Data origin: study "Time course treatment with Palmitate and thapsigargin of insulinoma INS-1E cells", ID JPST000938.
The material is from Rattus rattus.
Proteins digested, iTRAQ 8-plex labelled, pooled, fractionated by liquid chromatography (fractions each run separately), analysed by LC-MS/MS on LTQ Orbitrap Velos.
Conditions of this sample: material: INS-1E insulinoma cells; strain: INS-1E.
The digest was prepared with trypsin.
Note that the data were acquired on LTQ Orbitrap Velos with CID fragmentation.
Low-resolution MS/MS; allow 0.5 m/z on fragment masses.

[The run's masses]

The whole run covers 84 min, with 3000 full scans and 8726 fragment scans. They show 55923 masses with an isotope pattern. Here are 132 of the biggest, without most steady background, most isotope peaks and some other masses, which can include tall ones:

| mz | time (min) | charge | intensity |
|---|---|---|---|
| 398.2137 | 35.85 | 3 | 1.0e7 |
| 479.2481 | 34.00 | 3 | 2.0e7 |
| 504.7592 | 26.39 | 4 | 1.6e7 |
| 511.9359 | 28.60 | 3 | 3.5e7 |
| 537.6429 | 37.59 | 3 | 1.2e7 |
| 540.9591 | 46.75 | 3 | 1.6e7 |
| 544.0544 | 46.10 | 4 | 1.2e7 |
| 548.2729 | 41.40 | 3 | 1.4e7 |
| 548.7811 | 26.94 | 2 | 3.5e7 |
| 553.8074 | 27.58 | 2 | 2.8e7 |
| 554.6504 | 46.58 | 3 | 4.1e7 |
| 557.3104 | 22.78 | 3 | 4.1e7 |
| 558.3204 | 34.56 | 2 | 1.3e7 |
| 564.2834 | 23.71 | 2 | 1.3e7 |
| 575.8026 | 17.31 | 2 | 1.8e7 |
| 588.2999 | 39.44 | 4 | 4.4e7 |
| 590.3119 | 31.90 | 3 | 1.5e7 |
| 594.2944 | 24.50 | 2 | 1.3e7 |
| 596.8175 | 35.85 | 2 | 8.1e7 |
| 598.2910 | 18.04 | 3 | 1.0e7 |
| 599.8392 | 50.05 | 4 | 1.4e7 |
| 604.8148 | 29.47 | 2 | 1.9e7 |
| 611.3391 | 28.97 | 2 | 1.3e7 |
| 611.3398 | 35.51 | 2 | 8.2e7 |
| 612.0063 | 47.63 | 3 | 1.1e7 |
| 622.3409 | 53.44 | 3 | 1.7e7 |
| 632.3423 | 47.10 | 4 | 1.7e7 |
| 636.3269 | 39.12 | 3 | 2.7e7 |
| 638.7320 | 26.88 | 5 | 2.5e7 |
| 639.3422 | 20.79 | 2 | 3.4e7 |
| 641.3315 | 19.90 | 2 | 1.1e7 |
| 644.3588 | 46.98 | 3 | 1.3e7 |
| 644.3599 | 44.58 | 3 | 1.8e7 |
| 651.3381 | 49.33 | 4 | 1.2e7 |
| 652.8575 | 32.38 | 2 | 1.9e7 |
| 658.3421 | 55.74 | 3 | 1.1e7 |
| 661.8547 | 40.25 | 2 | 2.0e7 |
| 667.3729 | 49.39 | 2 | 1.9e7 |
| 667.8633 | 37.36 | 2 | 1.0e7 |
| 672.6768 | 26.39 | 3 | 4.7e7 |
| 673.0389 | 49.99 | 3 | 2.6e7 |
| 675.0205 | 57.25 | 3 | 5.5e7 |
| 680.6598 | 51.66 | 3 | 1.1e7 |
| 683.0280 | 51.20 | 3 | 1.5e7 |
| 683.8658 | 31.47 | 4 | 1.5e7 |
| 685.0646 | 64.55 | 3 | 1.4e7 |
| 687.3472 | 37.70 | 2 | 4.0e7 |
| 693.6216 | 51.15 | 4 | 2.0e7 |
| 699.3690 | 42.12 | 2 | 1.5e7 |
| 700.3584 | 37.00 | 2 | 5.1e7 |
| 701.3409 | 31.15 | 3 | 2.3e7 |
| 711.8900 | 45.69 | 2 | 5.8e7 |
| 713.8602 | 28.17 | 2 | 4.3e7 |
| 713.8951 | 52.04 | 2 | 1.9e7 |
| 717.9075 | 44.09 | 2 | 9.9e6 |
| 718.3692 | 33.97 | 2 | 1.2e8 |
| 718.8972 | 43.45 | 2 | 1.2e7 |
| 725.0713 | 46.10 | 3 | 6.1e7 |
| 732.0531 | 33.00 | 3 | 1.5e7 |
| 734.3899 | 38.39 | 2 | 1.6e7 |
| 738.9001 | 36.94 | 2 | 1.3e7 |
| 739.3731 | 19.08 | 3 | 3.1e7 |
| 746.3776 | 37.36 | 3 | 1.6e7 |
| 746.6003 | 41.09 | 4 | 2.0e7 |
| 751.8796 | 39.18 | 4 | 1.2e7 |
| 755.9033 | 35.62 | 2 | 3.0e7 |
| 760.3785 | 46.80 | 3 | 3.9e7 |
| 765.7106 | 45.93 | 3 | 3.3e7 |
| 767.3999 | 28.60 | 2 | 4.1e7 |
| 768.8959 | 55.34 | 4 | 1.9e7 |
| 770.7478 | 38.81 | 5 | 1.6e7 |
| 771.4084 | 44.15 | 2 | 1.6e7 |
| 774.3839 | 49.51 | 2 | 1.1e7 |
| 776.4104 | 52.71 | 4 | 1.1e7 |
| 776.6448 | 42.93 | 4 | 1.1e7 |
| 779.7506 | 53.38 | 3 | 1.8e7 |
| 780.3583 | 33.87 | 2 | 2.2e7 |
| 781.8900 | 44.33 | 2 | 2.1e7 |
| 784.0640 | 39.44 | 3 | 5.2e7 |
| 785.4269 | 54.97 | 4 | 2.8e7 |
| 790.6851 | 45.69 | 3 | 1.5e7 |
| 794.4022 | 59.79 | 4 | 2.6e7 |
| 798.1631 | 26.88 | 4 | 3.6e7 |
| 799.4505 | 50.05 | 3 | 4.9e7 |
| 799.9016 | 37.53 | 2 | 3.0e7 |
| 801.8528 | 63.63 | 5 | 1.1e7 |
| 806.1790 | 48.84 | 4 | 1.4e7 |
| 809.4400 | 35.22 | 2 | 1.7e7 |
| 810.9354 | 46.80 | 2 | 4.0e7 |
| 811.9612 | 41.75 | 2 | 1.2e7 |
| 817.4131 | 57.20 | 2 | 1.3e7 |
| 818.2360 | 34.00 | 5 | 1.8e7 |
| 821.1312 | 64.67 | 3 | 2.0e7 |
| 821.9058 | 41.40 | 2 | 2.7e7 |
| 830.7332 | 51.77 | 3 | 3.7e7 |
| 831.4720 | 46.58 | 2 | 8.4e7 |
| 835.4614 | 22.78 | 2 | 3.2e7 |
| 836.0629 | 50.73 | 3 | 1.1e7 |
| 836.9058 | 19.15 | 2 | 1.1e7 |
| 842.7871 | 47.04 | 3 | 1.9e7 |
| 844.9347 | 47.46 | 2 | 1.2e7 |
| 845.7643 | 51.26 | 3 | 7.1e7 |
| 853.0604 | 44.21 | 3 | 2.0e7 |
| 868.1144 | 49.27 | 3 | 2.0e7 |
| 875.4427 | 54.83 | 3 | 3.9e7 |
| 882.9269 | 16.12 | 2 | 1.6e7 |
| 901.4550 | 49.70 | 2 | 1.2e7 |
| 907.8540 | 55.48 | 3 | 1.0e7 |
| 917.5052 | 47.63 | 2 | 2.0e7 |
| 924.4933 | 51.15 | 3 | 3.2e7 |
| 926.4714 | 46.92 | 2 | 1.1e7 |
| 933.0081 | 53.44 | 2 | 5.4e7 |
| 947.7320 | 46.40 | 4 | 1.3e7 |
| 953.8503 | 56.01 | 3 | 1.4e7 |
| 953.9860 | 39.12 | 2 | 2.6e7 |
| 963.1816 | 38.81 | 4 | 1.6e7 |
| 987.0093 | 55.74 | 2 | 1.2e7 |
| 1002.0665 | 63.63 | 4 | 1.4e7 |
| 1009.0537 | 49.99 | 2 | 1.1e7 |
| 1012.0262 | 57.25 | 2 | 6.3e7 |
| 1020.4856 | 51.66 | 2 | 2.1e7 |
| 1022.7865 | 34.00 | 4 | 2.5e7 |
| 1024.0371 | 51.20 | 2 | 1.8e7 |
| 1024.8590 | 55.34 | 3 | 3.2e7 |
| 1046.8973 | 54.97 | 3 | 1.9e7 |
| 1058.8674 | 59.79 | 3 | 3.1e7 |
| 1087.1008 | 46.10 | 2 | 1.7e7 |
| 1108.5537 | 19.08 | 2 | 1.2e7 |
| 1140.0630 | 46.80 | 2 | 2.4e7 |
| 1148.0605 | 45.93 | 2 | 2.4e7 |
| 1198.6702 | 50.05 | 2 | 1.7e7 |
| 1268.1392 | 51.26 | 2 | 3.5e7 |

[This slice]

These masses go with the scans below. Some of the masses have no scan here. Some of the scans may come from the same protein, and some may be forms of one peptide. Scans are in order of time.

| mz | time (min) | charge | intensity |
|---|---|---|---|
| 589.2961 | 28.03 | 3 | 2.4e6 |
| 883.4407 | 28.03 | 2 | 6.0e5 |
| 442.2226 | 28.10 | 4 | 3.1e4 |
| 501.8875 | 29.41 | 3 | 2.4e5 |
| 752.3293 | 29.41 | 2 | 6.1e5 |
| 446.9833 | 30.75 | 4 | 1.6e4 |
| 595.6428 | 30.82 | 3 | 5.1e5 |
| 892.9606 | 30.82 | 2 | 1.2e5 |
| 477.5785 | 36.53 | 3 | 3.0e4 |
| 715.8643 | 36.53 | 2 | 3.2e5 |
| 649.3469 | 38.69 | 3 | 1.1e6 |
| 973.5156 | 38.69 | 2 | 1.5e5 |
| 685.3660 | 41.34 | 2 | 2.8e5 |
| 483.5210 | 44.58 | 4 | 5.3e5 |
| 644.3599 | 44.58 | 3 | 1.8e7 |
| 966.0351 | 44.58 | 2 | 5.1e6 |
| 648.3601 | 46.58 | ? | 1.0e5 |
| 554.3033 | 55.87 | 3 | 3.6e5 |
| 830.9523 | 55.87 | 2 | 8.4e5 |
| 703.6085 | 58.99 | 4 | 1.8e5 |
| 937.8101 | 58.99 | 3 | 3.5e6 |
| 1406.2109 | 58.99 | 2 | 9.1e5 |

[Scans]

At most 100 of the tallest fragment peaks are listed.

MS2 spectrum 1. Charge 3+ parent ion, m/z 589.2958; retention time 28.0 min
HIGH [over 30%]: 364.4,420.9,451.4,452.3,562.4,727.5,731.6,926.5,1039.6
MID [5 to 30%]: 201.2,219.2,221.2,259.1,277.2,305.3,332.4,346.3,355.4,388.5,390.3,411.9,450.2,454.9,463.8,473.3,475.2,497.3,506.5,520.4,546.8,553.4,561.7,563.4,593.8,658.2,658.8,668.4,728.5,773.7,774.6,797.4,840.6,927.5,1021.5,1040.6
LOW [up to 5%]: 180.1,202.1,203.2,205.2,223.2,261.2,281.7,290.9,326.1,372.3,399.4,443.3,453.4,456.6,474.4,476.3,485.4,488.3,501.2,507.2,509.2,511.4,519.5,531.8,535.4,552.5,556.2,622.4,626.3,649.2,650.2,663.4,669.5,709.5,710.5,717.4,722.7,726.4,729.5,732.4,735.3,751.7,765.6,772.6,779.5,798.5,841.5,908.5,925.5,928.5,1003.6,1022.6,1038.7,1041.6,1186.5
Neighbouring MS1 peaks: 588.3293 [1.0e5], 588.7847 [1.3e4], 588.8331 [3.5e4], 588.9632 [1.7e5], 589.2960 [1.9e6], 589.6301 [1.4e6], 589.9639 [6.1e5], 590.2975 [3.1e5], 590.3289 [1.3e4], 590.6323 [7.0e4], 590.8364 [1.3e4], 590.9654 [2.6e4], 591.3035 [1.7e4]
What it could be:
#1 (+304.21)-M(+15.99)TDEEIM(+15.99)EK(+304.21), probability 0.99
From: Serine/threonine-protein kinase PAK 2 (Pak2, Q64303, Rattus norvegicus)
Marked peaks:
y1: 451.4
y3: 727.5
b5: 926.5
y3^2: 364.4
b6: 1039.6
y4^2: 420.9
b5 13C: 927.5
y3 13C: 728.5
b5^2: 463.8
b6^2: 520.4
b2^2: 277.2
b6 13C: 1040.6
b5-H2O^2: 454.9
y8^2 or b8^2: 658.2
b7^2: 593.8
b4: 797.4
b3: 668.4
y4-H2O^2: 411.9
b2: 553.4
b6-H2O: 1021.5
y4: 840.6
b7: 1186.5
b6-H2O 13C: 1022.6
y5^2: 485.4
b4 13C: 798.5
b3 13C: 669.5
y4 13C: 841.5

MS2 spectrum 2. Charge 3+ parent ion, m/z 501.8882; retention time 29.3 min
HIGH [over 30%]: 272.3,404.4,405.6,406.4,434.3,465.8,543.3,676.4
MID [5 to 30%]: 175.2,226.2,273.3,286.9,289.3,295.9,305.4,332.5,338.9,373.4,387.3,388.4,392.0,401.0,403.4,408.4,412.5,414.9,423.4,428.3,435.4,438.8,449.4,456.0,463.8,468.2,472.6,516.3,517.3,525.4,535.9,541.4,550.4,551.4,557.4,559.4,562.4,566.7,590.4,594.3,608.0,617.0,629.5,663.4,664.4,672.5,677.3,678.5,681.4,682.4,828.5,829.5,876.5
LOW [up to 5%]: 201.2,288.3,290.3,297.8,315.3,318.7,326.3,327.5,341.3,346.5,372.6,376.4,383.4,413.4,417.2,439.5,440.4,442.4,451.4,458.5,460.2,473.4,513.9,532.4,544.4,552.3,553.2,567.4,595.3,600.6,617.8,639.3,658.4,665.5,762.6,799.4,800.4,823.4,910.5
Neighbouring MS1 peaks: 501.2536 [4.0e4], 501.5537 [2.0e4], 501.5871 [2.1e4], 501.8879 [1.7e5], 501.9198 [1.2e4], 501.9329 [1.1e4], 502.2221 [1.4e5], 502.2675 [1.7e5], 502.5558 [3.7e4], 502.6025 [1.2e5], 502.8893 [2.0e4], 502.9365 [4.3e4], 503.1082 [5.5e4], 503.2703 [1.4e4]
What it could be:
#1 (+304.21)-EC(+57.02)SFC(+57.02)EDPR, probability 0.99
From: PHD finger protein 14 (Phf14, A0A0G2K7P2, Rattus norvegicus)
Marked peaks:
y2: 272.3
a1: 406.4
y5: 676.4
b1: 434.3
b3: 681.4
y5 13C: 677.3
y4: 516.3
b3-H2O: 663.4
b7^2: 617.0
b6-H2O^2: 550.4
b4^2: 414.9
y6^2: 412.5
y5^2: 338.9
b4: 828.5
b2: 594.3
y4 13C: 517.3
y3: 387.3
b3-H2O 13C: 664.4
b3 13C: 682.4
b7-H2O^2: 608.0
b4 13C: 829.5
b1 13C: 435.4
y1: 175.2
y6: 823.4
b2 13C: 595.3
y7: 910.5

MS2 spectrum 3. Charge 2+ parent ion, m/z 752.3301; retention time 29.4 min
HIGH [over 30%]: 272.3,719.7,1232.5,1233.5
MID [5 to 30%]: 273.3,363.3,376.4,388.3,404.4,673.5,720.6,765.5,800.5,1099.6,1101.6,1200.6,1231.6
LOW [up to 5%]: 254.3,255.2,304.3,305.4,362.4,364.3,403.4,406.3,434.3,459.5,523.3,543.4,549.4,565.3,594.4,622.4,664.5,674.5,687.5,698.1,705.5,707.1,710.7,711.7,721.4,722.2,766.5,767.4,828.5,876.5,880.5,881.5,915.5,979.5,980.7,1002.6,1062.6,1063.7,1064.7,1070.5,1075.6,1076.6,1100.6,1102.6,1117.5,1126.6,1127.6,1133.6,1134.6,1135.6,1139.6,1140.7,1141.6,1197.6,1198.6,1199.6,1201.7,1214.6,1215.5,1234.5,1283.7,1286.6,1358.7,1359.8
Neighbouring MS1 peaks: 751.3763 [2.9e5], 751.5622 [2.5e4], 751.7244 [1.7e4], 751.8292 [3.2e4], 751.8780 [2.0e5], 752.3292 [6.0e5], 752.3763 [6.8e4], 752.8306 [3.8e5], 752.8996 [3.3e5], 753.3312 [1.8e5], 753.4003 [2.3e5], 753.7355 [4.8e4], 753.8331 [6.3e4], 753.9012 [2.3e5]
What it could be:
#1 (+304.21)-EC(+57.02)SFC(+57.02)EDPR, probability 0.90
From: PHD finger protein 14 (Phf14, A0A0G2K7P2, Rattus norvegicus)
Marked peaks:
b7: 1232.5
y2: 272.3
b7 13C: 1233.5
a4: 800.5
b6-H2O: 1099.6
b1: 434.3
y2-H2O: 254.3
a1: 406.3
y8: 1070.5
b6: 1117.5
b6-H2O 13C: 1100.6

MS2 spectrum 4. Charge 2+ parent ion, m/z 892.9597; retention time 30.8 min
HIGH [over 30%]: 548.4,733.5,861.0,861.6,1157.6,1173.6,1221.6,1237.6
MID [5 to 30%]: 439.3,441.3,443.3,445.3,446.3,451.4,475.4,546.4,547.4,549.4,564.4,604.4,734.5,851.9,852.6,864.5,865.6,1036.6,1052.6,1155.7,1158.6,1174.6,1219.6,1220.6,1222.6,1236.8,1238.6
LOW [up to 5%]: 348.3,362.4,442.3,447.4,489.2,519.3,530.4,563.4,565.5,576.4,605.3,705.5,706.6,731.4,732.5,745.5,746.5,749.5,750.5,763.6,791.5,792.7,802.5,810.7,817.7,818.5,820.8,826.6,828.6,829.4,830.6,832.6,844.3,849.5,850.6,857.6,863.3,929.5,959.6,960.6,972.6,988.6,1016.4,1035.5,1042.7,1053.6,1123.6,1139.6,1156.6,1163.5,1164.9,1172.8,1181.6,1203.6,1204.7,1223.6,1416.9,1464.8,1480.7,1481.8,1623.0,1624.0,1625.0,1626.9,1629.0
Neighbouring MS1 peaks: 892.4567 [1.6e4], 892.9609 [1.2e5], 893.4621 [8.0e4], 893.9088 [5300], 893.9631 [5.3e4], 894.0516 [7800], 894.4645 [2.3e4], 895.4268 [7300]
What it could be:
#1 (+304.21)-GLEEPEM(+31.99)DPK(+304.21), probability 0.90
From: Heterogeneous nuclear ribonucleoprotein U-like protein 2 (Hnrnpul2, A6HZV0, Rattus norvegicus)
Marked peaks:
y2: 548.4
b8: 1237.6
b4: 733.5
b8 13C: 1238.6
y2 13C: 549.4
b3: 604.4
b4 13C: 734.5
b2: 475.4
y6: 1052.6
b8-H2O: 1219.6
y1: 451.4
y2-H2O: 530.4
b6: 959.6
b1: 362.4
a4: 705.5
y6 13C: 1053.6
a3: 576.4
a5: 802.5
y4: 826.6
y6-NH3: 1035.5
b6 13C: 960.6
b3 13C: 605.3

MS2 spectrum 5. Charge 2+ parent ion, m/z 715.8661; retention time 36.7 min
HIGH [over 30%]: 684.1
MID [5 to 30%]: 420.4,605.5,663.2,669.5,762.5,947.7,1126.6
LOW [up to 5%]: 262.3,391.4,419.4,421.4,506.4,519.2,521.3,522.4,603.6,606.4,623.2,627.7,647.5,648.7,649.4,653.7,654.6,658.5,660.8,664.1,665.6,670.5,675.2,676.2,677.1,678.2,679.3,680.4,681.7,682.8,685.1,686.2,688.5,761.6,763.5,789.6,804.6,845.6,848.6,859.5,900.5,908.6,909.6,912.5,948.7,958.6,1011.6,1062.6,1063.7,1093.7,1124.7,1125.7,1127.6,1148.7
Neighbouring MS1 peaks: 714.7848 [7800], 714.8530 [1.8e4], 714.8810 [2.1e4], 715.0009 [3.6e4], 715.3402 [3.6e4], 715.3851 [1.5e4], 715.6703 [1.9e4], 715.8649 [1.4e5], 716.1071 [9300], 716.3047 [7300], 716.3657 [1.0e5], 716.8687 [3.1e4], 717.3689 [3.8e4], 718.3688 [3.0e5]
What it could be:
#1 (+304.21)-DVQDM(+15.99)LAYR, probability 0.90
From: Putative GDP-L-fucose pyrophosphorylase (Fpgt, Q712G8, Rattus norvegicus)
Marked peaks:
b1: 420.4
b4: 762.5
y5: 669.5
y8: 1011.6
b4 13C: 763.5
b3: 647.5
y5 13C: 670.5
b1 13C: 421.4

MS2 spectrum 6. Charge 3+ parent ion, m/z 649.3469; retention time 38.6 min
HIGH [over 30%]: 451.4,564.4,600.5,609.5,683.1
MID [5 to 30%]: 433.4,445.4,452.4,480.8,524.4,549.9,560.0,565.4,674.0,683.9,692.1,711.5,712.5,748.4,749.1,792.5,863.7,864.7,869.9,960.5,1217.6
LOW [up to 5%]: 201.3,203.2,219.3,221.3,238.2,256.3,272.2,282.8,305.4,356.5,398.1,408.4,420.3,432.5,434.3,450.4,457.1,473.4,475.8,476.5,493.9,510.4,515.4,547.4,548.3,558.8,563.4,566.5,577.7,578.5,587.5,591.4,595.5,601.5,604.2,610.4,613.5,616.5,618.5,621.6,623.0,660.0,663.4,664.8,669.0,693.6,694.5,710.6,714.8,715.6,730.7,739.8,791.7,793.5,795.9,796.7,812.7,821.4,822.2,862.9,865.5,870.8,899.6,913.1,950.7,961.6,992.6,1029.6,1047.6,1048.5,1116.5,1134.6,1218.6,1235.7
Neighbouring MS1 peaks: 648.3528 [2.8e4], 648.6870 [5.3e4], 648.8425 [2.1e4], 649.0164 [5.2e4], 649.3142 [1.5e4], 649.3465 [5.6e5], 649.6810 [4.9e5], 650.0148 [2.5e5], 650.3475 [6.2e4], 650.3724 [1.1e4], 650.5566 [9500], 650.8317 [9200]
What it could be:
#1 (+304.21)-QDDEPASSTFIK(+304.21), probability 0.99
From: Small ribosomal subunit protein uS15m (Mrps15, Q5XI37, Rattus norvegicus)
Marked peaks:
b10-H2O^2: 683.1
y2: 564.4
y1: 451.4
b9-H2O^2: 609.5
y3: 711.5
b4: 792.5
b7^2: 524.4
y2 13C: 565.4
b10^2: 692.1
b6: 960.5
y1 13C: 452.4
b6^2: 480.8
b11^2 or y11-H2O^2: 748.4
y3 13C: 712.5
b9-H2O: 1217.6
b7: 1047.6
y5^2: 450.4
b4 13C: 793.5
b3: 663.4
b6 13C: 961.6
b8-H2O^2: 558.8
b9^2: 618.5
b7 13C: 1048.5
b9: 1235.7

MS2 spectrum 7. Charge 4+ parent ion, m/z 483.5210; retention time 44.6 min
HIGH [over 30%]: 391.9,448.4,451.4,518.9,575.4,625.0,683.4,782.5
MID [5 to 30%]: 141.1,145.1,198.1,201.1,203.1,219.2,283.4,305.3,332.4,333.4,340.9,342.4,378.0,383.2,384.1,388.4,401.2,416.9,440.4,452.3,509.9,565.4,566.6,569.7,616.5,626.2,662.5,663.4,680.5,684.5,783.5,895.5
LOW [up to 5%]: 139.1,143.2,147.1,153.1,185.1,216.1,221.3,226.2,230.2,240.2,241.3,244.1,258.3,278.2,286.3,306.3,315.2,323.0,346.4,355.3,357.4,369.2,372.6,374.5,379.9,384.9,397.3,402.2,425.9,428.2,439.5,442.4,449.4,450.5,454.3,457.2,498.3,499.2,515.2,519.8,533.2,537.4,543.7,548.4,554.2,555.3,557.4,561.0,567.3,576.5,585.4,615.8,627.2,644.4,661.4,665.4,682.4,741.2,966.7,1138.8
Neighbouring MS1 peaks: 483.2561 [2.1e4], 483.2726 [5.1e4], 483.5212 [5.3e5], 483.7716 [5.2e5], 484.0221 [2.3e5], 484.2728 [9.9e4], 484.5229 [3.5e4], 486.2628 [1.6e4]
What it could be:
#1 (+304.21)-YSQVLAN(+0.98)GLDNK(+304.21), probability 0.98
From: Small ribosomal subunit protein uS13 (Rps18, P62271, Rattus norvegicus)
Marked peaks:
y7^2: 518.9
b5^2: 448.4
y8^2: 575.4
b4^2: 391.9
b3: 683.4
b4: 782.5
y1: 451.4
y9^2: 625.0
y2: 565.4
y7-H2O^2: 509.9
b4 13C: 783.5
b3 13C: 684.5
y3^2: 340.9
y3: 680.5
a1: 440.4
y2^2: 283.4
y1 13C: 452.3
b5: 895.5
b2: 555.3
b2-H2O: 537.4
b6: 966.7
b3-H2O: 665.4
y2-NH3: 548.4

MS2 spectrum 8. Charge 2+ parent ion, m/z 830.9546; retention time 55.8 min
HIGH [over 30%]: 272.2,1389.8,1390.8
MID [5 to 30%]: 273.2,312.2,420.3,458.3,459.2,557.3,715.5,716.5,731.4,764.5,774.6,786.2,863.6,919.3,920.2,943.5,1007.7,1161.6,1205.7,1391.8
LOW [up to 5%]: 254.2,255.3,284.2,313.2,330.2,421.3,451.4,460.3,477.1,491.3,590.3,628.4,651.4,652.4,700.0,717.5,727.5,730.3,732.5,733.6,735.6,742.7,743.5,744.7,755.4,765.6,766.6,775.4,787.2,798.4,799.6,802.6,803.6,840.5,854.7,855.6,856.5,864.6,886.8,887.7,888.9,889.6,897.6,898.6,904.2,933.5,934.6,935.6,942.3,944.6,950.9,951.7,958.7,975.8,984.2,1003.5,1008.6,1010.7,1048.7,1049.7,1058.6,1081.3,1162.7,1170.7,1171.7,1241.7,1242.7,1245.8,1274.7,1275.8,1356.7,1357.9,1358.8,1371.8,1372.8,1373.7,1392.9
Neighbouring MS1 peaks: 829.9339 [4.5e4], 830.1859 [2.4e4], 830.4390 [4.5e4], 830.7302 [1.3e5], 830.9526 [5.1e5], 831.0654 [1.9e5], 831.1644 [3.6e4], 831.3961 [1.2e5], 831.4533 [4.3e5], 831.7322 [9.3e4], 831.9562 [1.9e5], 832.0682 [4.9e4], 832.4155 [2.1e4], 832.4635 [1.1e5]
What it could be:
#1 (+304.21)-DAC(+57.02)LVANILDPR, probability 0.99
From: Vacuolar protein sorting-associated protein 53 homolog (Vps53, A6HGU5, Rattus norvegicus)
Marked peaks:
y2: 272.2
b10: 1389.8
b10 13C: 1390.8
b1: 420.3
b5: 863.6
b4: 764.5
b8: 1161.6
b6: 934.6
b4 13C: 765.6
y11: 1241.7
y6: 727.5
b5 13C: 864.6
y2-H2O: 254.2
b2: 491.3
y11 13C: 1242.7
b9: 1274.7
b7: 1048.7
y8: 897.6
b6 13C: 935.6
b1 13C: 421.3
b3: 651.4
b9 13C: 1275.8
b8 13C: 1162.7
y9: 1010.7
y8 13C: 898.6

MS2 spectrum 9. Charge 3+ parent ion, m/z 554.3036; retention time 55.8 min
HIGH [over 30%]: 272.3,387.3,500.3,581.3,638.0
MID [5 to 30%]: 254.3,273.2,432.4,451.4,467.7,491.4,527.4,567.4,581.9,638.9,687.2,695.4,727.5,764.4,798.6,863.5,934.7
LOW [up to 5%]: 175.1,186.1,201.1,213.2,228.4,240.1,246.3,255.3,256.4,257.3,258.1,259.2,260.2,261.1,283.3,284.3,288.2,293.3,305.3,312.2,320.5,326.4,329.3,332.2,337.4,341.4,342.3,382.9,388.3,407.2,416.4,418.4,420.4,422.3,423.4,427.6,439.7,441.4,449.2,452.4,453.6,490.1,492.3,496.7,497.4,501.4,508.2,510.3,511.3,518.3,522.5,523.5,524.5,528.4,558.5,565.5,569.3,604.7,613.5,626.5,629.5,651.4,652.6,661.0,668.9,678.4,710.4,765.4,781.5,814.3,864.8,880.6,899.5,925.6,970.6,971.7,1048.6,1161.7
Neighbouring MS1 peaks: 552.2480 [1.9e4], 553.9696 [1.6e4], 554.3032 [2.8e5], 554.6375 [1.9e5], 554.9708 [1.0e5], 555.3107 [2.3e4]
The same neutral mass as scan 8, at another charge and at about the same time. The peaks in common include that scan's b2, b3, b4, b5, b6, b7, y2 and y6.
What it could be:
#1 (+304.21)-DAC(+57.02)LVANILDPR, probability 0.99
From: Vacuolar protein sorting-associated protein 53 homolog (Vps53, A6HGU5, Rattus norvegicus)
Marked peaks:
y2: 272.3
b8^2: 581.3
y3: 387.3
b9^2: 638.0
y4: 500.3
b5^2: 432.4
b5: 863.5
b4: 764.4
b10^2: 695.4
y7: 798.6
y6: 727.5
b6: 934.7
b2: 491.4
b7: 1048.6
y4 13C: 501.4
y1: 175.1
y3 13C: 388.3
b3: 651.4
y7-NH3: 781.5
y5: 613.5
b4 13C: 765.4
b1: 420.4
b2 13C: 492.3
b3 13C: 652.6

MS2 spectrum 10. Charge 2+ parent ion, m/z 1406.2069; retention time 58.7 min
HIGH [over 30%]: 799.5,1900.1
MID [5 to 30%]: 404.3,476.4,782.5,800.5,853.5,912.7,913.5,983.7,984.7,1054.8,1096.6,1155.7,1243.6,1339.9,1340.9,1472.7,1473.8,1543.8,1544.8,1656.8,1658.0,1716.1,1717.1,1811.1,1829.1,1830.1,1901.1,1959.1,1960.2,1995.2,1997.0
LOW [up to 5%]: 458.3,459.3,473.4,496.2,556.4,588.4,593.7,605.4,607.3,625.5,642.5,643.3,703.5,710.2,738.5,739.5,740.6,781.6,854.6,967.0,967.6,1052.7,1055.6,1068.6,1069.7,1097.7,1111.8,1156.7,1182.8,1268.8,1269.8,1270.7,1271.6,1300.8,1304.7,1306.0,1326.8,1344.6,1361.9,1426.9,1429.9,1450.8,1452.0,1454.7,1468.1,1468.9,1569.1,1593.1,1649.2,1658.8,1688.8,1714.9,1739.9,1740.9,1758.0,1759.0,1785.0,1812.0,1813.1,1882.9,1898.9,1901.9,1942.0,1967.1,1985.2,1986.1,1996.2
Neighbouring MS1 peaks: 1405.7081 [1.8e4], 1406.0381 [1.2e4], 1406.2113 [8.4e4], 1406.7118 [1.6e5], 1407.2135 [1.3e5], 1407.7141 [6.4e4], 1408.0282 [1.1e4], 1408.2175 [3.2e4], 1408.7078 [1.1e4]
What it could be:
#1 (+304.21)-VSC(+57.02)SDNEFTQALTAAIPPESLTR, probability 0.99
From: MICOS complex subunit Mic60 (Immt, Q3KR86, Rattus norvegicus)
Marked peaks:
y7: 799.5
b15: 1900.1
b15 13C: 1901.1
y7 13C: 800.5
y11: 1155.7
b12: 1656.8
b5: 853.5
y9: 983.7
y8: 912.7
b11 13C: 1544.8
y18: 1959.1
b11: 1543.8
b10: 1472.7
b7: 1096.6
y13: 1339.9
b14-H2O: 1811.1
b8: 1243.6
y10: 1054.8
b14: 1829.1
y4: 476.4
y18 13C: 1960.2
b10 13C: 1473.8
y13 13C: 1340.9
b14 13C: 1830.1
b12 13C: 1658.0
y9 13C: 984.7
b1: 404.3
y7-NH3: 782.5
y16: 1716.1
y8 13C: 913.5
b16-H2O: 1995.2
b13-H2O: 1739.9
b9: 1344.6
y14-NH3: 1450.8
b13 13C: 1759.0
b7 13C: 1097.7
b5 13C: 854.6
y12: 1268.8
b6: 967.6
b10-H2O: 1454.7
b13: 1758.0
y11 13C: 1156.7
y7-H2O: 781.6
a7: 1068.6
b15-NH3: 1882.9
y10 13C: 1055.6
y12 13C: 1269.8
y5: 605.4
b4: 738.5
y4-H2O: 458.3
y5-NH3: 588.4
b2-H2O: 473.4
y14-NH3 13C: 1452.0

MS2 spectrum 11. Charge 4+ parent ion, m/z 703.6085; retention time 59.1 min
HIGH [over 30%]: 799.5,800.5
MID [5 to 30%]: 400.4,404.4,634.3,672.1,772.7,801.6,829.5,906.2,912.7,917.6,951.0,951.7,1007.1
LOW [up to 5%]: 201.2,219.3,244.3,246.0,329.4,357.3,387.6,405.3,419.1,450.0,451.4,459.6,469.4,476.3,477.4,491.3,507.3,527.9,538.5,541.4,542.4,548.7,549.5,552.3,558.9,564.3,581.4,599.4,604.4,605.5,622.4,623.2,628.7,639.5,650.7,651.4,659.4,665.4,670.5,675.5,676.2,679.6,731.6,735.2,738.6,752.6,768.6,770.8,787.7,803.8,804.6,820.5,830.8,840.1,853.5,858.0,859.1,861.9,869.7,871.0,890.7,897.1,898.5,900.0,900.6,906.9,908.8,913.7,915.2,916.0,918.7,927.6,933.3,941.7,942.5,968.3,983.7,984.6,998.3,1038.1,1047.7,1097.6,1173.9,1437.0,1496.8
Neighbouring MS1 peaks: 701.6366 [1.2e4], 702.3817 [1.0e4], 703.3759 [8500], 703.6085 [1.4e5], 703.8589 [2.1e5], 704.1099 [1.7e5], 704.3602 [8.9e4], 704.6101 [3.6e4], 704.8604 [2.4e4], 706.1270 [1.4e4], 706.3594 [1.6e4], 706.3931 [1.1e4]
The same neutral mass as scan 10, at another charge and at about the same time. Shared peaks include that scan's b1, b5, y4, y7, y8 and y9.
What it could be:
#1 (+304.21)-VSC(+57.02)SDNEFTQALTAAIPPESLTR, probability 0.99
From: MICOS complex subunit Mic60 (Immt, Q3KR86, Rattus norvegicus)
Marked peaks:
y7: 799.5
y7 13C: 800.5
b14-H2O^2: 906.2
b1: 404.4
b16^2: 1007.1
y8: 912.7
y7^2: 400.4
b5: 853.5
y4: 476.3
b16-H2O^2: 998.3
b3: 651.4
y9: 983.7
y8 13C: 913.7
b15-H2O^2: 941.7
y9 13C: 984.6
b1 13C: 405.3

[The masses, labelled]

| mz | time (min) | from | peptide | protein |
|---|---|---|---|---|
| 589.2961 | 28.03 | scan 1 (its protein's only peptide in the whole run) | (+304.21)-M(+15.99)TDEEIM(+15.99)EK(+304.21) | Pak2 (rests on one peptide) |
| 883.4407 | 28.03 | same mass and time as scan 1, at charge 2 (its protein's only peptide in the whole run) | (+304.21)-M(+15.99)TDEEIM(+15.99)EK(+304.21) | Pak2 (rests on one peptide) |
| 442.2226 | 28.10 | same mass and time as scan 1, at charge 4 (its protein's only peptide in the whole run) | (+304.21)-M(+15.99)TDEEIM(+15.99)EK(+304.21) | Pak2 (rests on one peptide) |
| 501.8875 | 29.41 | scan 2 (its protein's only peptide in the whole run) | (+304.21)-EC(+57.02)SFC(+57.02)EDPR | Phf14 (rests on one peptide) |
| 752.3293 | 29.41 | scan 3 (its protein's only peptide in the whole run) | (+304.21)-EC(+57.02)SFC(+57.02)EDPR | Phf14 (rests on one peptide) |
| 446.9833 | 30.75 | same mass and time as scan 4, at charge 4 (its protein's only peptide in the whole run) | (+304.21)-GLEEPEM(+31.99)DPK(+304.21) | Hnrnpul2 (rests on one peptide) |
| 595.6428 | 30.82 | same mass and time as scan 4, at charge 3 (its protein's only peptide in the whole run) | (+304.21)-GLEEPEM(+31.99)DPK(+304.21) | Hnrnpul2 (rests on one peptide) |
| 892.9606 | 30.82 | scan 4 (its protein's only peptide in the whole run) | (+304.21)-GLEEPEM(+31.99)DPK(+304.21) | Hnrnpul2 (rests on one peptide) |
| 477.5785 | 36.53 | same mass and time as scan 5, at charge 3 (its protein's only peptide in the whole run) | (+304.21)-DVQDM(+15.99)LAYR | Fpgt (rests on one peptide) |
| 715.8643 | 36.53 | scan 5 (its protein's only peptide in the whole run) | (+304.21)-DVQDM(+15.99)LAYR | Fpgt (rests on one peptide) |
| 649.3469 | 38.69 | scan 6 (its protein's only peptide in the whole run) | (+304.21)-QDDEPASSTFIK(+304.21) | Mrps15 (rests on one peptide) |
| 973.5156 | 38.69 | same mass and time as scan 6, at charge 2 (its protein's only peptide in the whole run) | (+304.21)-QDDEPASSTFIK(+304.21) | Mrps15 (rests on one peptide) |
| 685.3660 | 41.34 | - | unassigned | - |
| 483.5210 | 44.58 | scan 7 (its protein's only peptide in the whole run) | (+304.21)-YSQVLAN(+0.98)GLDNK(+304.21) | Rps18 (rests on one peptide) |
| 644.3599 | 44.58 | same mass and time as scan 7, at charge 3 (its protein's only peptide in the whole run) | (+304.21)-YSQVLAN(+0.98)GLDNK(+304.21) | Rps18 (rests on one peptide) |
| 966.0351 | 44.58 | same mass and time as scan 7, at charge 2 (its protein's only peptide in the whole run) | (+304.21)-YSQVLAN(+0.98)GLDNK(+304.21) | Rps18 (rests on one peptide) |
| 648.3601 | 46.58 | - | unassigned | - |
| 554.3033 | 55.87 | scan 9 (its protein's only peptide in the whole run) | (+304.21)-DAC(+57.02)LVANILDPR | Vps53 (rests on one peptide) |
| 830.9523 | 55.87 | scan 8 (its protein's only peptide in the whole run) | (+304.21)-DAC(+57.02)LVANILDPR | Vps53 (rests on one peptide) |
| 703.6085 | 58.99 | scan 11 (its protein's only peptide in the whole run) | (+304.21)-VSC(+57.02)SDNEFTQALTAAIPPESLTR | Immt (rests on one peptide) |
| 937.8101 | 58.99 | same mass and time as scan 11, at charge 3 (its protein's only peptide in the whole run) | (+304.21)-VSC(+57.02)SDNEFTQALTAAIPPESLTR | Immt (rests on one peptide) |
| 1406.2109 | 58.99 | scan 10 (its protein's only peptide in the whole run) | (+304.21)-VSC(+57.02)SDNEFTQALTAAIPPESLTR | Immt (rests on one peptide) |